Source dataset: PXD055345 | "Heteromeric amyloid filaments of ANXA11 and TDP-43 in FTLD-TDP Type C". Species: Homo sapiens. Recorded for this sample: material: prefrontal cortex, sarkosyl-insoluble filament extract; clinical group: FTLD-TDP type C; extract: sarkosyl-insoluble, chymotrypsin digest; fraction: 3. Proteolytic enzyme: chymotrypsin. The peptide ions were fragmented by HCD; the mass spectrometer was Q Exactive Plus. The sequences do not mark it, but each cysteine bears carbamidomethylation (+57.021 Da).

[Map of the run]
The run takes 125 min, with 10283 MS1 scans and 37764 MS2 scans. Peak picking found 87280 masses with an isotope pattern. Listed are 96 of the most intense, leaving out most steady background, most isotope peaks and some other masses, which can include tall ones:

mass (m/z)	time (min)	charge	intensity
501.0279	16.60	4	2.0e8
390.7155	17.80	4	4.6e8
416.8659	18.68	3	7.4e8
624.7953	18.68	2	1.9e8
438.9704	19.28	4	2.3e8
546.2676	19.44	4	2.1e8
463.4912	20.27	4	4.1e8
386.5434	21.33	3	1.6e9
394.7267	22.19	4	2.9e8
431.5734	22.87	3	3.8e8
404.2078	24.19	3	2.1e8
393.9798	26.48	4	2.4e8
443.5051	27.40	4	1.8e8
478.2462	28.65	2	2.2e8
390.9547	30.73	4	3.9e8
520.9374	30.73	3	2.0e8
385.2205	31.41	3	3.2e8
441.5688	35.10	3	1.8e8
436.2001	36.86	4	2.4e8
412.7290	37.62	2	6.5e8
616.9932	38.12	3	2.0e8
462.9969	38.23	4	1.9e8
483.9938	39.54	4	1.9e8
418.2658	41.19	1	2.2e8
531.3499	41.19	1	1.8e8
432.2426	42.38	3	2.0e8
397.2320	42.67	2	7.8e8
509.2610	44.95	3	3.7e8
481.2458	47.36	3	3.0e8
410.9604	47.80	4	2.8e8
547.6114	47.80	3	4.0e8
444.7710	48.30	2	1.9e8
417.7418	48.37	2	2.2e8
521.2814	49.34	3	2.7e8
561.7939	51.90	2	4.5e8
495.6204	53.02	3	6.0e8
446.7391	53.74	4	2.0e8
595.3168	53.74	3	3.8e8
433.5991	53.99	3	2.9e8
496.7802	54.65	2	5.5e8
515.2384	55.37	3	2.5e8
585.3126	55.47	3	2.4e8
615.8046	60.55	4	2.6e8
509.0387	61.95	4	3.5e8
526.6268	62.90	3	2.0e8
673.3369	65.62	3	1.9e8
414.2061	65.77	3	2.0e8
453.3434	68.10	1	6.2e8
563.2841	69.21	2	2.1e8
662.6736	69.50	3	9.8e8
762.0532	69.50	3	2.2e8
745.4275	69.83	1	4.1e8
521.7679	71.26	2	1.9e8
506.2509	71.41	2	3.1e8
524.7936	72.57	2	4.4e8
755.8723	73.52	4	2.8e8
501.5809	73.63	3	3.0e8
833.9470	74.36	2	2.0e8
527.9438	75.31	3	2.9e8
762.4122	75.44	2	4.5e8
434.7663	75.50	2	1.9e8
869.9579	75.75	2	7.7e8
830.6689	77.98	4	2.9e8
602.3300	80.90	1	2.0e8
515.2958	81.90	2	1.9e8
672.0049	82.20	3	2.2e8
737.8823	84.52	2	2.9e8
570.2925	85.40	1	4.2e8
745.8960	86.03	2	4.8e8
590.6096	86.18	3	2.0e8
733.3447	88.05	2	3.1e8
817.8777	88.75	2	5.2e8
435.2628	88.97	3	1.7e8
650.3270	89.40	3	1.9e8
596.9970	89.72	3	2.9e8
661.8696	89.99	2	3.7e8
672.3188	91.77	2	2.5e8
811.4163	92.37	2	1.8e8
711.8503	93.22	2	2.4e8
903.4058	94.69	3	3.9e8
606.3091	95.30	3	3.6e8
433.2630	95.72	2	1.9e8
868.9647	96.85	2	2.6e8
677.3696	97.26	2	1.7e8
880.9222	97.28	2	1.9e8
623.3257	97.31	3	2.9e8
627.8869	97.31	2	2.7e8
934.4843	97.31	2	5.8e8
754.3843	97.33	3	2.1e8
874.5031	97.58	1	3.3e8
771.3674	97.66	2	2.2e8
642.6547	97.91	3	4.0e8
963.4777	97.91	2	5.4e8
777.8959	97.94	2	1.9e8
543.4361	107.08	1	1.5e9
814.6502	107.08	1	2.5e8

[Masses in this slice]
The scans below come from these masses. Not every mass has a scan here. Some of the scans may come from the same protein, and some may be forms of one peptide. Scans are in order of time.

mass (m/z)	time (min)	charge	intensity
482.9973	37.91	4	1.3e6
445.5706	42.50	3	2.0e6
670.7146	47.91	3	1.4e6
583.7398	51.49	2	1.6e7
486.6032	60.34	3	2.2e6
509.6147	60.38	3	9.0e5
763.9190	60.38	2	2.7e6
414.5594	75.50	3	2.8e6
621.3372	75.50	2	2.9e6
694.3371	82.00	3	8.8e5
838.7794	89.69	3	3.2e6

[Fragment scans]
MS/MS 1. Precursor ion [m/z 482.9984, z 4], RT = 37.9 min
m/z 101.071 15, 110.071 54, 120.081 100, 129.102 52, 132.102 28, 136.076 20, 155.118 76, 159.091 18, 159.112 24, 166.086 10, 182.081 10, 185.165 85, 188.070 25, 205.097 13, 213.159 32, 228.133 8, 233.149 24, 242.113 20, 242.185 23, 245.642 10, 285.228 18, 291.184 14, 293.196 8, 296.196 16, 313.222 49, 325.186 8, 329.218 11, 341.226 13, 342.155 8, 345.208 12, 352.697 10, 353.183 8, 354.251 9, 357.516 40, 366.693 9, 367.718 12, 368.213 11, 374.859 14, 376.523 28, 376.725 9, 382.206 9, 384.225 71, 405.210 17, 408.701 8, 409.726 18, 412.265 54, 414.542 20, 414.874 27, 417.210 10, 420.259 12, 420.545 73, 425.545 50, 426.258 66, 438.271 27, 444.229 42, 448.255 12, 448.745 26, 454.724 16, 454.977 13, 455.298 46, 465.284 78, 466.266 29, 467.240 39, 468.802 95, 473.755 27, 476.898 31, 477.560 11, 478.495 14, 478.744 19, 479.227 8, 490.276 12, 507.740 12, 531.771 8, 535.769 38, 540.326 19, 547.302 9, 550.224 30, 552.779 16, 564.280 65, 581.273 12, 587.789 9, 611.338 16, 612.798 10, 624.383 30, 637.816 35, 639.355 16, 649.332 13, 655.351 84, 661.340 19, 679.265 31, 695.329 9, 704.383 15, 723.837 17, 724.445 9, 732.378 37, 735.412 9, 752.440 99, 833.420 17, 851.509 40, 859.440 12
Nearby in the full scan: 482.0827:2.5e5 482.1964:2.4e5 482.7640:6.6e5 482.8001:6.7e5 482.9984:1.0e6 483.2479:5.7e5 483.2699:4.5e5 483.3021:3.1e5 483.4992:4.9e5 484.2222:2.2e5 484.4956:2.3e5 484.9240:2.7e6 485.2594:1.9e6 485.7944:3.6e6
Top hit: RLAAAGDFGHDEASSRRL (confidence 99%)
Ion assignments: 120.08 Imm-F, 655.35 b7, 564.28 y10++, 412.27 b4, 110.07 Imm-H, 425.55 y11+++, 357.52 y9+++, 467.24 y8++, 535.77 y9++, 637.82 y11++, 132.10 y1, 376.52 y10+++, 233.15 b5-H2O++, 478.74 precursor-NH3++++, 540.33 b6, 409.73 y7++, 723.84 y13++, 478.50 precursor-H2O++++, 341.23 b3, 345.21 y6++, 859.44 b9, 695.33 y12++, 342.16 int FGH

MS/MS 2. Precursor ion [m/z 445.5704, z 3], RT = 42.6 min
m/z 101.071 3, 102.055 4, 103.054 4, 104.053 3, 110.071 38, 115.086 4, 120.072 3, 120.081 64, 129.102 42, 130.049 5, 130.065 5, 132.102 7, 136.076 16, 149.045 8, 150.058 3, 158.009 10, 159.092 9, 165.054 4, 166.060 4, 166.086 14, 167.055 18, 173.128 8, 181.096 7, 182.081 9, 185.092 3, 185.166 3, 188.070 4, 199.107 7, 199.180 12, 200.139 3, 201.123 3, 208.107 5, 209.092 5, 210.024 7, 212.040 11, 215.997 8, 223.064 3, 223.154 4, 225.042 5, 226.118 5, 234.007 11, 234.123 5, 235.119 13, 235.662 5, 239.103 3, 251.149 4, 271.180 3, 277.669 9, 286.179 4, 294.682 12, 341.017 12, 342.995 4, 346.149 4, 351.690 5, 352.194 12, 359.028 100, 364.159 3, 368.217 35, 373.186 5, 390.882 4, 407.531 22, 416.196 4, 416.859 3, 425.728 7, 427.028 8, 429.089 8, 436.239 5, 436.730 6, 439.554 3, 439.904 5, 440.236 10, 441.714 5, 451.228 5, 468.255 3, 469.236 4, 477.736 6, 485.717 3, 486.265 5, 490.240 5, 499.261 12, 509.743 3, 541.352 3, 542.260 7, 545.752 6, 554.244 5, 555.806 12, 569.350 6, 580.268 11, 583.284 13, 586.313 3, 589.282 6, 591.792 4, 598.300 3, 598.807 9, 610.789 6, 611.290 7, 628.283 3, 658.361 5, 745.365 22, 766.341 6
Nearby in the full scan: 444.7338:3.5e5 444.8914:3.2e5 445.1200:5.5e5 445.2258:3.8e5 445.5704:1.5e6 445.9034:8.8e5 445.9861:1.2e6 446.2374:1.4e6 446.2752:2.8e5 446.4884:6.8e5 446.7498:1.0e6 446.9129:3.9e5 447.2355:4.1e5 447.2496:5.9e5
Top hit: RKAAAAWEERF (confidence 90%)
Ion assignments: 120.08 Imm-F, 166.09 y1, 580.27 y4, 159.09 Imm-W, 569.35 b6, 766.34 y5, 451.23 y3, 490.24 y8++, 226.12 y3++, 102.06 Imm-E, 541.35 a6

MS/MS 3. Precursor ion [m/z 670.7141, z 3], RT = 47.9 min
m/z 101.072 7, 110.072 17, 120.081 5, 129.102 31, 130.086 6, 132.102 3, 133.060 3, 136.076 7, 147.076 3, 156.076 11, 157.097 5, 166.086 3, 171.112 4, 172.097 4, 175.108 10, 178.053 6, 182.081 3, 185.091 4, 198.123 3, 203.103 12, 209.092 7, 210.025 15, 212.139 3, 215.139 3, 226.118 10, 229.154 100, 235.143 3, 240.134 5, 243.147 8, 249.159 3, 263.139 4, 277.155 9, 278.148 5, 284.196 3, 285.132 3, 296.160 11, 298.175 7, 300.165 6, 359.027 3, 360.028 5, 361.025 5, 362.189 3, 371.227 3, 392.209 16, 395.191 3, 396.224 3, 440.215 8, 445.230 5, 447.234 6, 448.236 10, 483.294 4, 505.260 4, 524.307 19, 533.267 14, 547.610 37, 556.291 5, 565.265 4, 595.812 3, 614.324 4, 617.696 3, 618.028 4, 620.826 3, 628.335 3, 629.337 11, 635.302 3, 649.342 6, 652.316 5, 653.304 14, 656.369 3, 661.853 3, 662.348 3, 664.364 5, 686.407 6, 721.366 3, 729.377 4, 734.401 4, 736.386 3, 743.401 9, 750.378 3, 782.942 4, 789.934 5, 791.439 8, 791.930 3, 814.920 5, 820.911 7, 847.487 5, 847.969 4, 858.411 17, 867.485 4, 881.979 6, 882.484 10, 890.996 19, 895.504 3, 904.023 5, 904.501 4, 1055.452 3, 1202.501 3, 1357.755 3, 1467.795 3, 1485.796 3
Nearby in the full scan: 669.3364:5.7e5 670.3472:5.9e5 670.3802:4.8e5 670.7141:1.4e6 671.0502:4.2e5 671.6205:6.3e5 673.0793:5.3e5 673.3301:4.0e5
Top hit: TTIEKIKAEQSKQPPTPL selected as M+1 (confidence 99%)
Ion assignments: 229.15 y2, 891.00 b16++, 524.31 y5, 203.10 b2, 296.16 int PPT, 175.11 a2, 882.48 b16-NH3++, 101.07 Imm-Q, 298.18 b3-H2O, 881.98 b16-H2O++, 686.41 b6, 445.23 b4, 904.02 y16++, 847.49 y15++, 278.15 int PPT-H2O, 664.36 precursor-H2O+++, 556.29 b5-NH3, 734.40 b13-H2O++, 782.94 y14++, 185.09 b2-H2O, 867.49 y8, 1467.80 b13-H2O, 371.23 int IEK, 895.50 y16-NH3++, 1357.76 b12, 132.10 y1, 791.93 b14++

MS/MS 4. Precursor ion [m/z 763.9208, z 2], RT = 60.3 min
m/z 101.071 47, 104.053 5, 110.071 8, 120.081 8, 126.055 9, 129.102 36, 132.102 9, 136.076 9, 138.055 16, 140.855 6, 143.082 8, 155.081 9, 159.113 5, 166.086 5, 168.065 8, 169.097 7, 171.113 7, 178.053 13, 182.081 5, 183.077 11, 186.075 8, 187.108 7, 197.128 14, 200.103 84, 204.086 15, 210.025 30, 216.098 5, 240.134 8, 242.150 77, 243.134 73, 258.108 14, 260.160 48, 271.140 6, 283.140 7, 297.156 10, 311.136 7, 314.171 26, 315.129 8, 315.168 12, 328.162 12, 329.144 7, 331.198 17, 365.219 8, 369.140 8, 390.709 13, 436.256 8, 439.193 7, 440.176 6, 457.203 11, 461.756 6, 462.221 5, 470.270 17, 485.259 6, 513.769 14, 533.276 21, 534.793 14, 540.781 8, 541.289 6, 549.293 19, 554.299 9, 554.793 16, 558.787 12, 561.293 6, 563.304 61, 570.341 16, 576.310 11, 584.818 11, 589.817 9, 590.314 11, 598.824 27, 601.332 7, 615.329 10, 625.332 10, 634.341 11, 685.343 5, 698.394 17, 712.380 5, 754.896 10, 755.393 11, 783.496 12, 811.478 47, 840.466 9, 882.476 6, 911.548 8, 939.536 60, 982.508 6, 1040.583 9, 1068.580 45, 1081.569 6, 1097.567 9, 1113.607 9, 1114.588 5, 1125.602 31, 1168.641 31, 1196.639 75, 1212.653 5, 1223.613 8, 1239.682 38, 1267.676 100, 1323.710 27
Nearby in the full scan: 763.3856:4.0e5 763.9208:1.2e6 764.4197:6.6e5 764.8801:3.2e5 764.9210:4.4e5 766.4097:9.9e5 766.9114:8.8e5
Top hit: VSQVRQLQEGAAQL (confidence 99%)
Ion assignments: 1267.68 b12, 200.10 int AQ, 242.15 y2-H2O, 1196.64 b11, 243.13 y2-NH3, 563.30 b10++, 939.54 b8, 260.16 y2, 101.07 Imm-Q, 811.48 b7, 1068.58 b9, 1239.68 a12, 1168.64 a11, 1125.60 b10, 598.82 b11++, 1323.71 y12-NH3, 314.17 y3-NH3, 331.20 y3, 698.39 b6, 470.27 b8++, 554.79 b10-NH3++, 570.34 b5, 534.79 b9++, 258.11 int QE, 328.16 int GAAQ, 315.17 b3, 590.31 b11-NH3++, 634.34 b12++, 625.33 b12-H2O++, 297.16 b3-H2O, 554.30 b10-H2O++, 589.82 b11-H2O++, 1040.58 a9, 1113.61 y10, 132.10 y1, 143.08 int AA, 911.55 a8, 315.13 int QEG, 169.10 b2-H2O, 329.14 int EGAA, 187.11 b2, 271.14 int AAQ, 461.76 b8-NH3++, 159.11 a2, 216.10 int SQ

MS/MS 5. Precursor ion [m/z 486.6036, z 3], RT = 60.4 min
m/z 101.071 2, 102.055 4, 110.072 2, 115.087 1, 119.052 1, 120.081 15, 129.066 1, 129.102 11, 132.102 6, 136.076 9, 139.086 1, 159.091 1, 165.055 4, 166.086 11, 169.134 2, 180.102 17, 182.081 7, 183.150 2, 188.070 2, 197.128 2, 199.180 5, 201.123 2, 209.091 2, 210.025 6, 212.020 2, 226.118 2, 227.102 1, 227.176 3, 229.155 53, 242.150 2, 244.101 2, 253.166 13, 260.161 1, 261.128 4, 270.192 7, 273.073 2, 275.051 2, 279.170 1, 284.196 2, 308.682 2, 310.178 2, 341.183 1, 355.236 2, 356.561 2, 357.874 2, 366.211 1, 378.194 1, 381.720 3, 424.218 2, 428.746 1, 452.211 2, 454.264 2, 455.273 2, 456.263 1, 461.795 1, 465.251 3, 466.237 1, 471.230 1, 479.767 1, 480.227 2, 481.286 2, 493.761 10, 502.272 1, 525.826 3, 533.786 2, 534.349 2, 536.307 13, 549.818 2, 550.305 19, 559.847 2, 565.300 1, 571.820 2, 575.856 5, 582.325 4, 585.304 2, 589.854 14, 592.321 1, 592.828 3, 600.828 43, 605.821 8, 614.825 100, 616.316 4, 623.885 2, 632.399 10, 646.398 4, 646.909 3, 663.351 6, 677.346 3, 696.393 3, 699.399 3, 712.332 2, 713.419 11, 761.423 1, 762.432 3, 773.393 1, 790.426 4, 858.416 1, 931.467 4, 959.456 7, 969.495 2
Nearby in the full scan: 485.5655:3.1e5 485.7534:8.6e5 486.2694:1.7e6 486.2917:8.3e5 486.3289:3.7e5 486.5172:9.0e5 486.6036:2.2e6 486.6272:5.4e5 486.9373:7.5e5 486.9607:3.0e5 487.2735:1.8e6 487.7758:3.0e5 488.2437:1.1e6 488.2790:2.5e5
Top hit: LRPGGYERGLEPL selected as M+1 (confidence 99%)
Ion assignments: 614.83 b11++, 229.16 y2, 550.31 b10++, 253.17 b2-NH3, 493.76 b9++, 136.08 Imm-Y, 605.82 b11-H2O++, 270.19 b2, 132.10 y1, 663.35 b12++, 102.06 Imm-E, 465.25 b8++, 585.30 y11-H2O++, 209.09 int EP-H2O, 481.29 b5, 969.50 b9-NH3, 773.39 b7, 227.10 int EP, 378.19 b7-H2O++

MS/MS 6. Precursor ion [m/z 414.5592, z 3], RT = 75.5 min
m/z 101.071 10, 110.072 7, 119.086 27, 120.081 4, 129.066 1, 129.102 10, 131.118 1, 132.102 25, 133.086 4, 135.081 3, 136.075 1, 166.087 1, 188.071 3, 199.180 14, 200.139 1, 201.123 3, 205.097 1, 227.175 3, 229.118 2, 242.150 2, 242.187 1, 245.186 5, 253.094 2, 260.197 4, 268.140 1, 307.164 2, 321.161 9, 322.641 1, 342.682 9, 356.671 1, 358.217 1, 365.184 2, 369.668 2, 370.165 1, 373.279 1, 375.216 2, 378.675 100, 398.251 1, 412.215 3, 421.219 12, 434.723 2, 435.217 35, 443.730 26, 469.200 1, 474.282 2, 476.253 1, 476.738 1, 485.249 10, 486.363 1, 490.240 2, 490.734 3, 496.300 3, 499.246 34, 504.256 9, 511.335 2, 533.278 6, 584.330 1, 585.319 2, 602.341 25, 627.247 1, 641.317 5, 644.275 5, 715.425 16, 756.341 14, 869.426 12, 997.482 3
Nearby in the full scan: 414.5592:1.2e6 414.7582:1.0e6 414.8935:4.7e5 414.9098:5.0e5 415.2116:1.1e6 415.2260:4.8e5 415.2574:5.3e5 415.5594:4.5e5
Top hit: RAFEHDLQLL (confidence 99%)
Ion assignments: 378.68 b6++, 435.22 b7++, 499.25 b8++, 132.10 y1, 756.34 b6, 869.43 b7, 101.07 Imm-Q, 321.16 b5++, 504.26 b4, 110.07 Imm-H, 641.32 b5, 245.19 y2, 120.08 Imm-F, 490.73 b8-NH3++, 227.18 y2-H2O, 201.12 int DL-CO, 997.48 b8, 369.67 b6-H2O++, 490.24 b8-H2O++, 229.12 int DL, 375.22 b3, 242.15 int LQ, 253.09 int HD, 370.17 b6-NH3++, 584.33 y5-NH3

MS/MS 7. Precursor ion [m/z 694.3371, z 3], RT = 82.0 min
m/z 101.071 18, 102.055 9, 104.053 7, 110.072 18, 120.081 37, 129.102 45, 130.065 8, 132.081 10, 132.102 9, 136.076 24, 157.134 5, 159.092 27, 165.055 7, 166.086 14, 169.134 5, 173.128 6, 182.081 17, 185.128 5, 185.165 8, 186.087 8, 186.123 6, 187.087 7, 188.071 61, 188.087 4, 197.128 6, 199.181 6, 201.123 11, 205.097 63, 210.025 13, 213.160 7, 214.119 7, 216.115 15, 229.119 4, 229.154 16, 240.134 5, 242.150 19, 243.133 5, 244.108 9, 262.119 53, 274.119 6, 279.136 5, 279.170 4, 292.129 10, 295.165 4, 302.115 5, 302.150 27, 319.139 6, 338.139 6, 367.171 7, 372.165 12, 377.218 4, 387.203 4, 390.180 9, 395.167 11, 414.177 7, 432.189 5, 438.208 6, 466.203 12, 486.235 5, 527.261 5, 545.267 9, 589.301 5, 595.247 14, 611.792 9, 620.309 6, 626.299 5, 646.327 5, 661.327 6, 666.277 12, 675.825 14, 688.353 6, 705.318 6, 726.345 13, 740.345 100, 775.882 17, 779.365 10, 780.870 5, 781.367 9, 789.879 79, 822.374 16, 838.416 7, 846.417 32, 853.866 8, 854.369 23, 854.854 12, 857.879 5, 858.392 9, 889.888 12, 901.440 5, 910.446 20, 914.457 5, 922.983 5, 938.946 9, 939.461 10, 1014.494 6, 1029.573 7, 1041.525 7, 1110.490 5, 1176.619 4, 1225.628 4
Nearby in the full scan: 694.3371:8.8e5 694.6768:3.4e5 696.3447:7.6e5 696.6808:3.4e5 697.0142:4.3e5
Top hit: AGEHAEAIASREQEVLQGW (confidence 99%)
Ion assignments: 740.35 b14++, 789.88 b15++, 205.10 y1, 262.12 y2, 846.42 b16++, 159.09 Imm-W, 910.45 b17++, 242.15 int LQ, 101.07 a2, 110.07 Imm-H, 595.25 b6, 675.83 b13++, 466.20 b5, 372.17 y3-H2O, 666.28 b7, 395.17 b4, 201.12 int EV-CO, 779.37 b8, 244.11 y2-H2O, 102.06 Imm-E, 390.18 y3, 781.37 b15-NH3++, 611.79 b12++, 938.95 b18++, 185.17 int VL-CO, 186.09 int QG, 213.16 int VL, 187.09 y1-H2O, 367.17 a4, 438.21 a5, 157.13 int AI-CO, 780.87 b15-H2O++, 185.13 int AI, 486.24 y4-NH3, 901.44 b17-H2O++, 229.12 int EV

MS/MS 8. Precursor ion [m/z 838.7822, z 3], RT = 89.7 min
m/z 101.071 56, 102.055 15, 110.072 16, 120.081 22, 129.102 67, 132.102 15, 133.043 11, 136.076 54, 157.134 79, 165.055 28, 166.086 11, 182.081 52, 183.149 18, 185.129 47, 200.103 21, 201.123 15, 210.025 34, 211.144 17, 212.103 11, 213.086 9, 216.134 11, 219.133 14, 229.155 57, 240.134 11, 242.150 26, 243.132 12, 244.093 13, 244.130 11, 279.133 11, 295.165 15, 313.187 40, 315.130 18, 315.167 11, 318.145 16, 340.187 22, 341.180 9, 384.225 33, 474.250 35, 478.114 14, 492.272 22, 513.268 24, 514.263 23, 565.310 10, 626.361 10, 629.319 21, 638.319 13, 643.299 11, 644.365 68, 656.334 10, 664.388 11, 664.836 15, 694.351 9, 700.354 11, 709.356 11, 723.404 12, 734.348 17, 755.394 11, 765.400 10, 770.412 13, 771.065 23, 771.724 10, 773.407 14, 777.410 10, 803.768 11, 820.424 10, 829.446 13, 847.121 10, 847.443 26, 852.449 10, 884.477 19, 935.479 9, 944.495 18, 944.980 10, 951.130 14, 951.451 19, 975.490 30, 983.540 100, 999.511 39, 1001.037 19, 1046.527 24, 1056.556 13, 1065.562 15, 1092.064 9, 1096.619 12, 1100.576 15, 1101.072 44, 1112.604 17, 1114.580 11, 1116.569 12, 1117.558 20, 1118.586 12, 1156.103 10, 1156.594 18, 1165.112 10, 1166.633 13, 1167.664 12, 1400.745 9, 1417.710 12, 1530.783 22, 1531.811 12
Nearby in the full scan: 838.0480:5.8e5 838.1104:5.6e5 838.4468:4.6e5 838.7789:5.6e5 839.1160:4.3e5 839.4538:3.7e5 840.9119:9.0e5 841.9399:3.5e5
Top hit: YREVGELQAQTAALPLEPASKEL selected as M+1 (confidence 99%)
Ion assignments: 983.54 y9, 644.37 y6, 101.07 Imm-Q, 136.08 Imm-Y, 313.19 int LQA, 384.23 int PASK, 975.49 b8, 847.44 b7, 1046.53 b9, 513.27 int PASKE, 1530.78 b14, 492.27 y9++, 340.19 int PLE, 629.32 b11-H2O++, 1156.59 b10-H2O, 734.35 b6, 664.84 b12-H2O++, 102.06 Imm-E, 132.10 y1, 773.41 y7, 1166.63 y22-H2O++, 638.32 b11++, 1417.71 b13, 1096.62 y10, 1118.59 b21-NH3++, 243.13 y2-H2O, 1167.66 y11, 700.35 b13-H2O++, 709.36 b13++, 755.39 y7-H2O, 244.13 int TAA, 626.36 y6-H2O, 935.48 b17++

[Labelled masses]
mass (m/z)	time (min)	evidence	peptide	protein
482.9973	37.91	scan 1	RLAAAGDFGHDEASSRRL	SPTBN4
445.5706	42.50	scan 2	RKAAAAWEERF	SPTBN4
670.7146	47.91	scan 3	TTIEKIKAEQSKQPPTPL selected as M+1	SPTBN4
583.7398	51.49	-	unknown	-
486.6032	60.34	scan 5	LRPGGYERGLEPL selected as M+1	SPTBN4
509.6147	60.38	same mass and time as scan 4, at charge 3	VSQVRQLQEGAAQL	SPTBN4
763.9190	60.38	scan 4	VSQVRQLQEGAAQL	SPTBN4
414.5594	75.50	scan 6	RAFEHDLQLL	SPTBN4
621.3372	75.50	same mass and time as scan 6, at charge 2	RAFEHDLQLL	SPTBN4
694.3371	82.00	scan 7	AGEHAEAIASREQEVLQGW	SPTBN4
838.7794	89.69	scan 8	YREVGELQAQTAALPLEPASKEL selected as M+1	SPTBN4

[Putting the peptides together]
- Scans 1, 2, 3, 4, 5, 6, 7 and 8: 8 peptides of Spectrin beta chain, non-erythrocytic 4 (SPTBN4, Q9H254). These scans cover residues 794-811, 1463-1485, 1878-1901, 1906-1924, 2094-2104, 2111-2128 and 2148-2160 of its 2564 residues.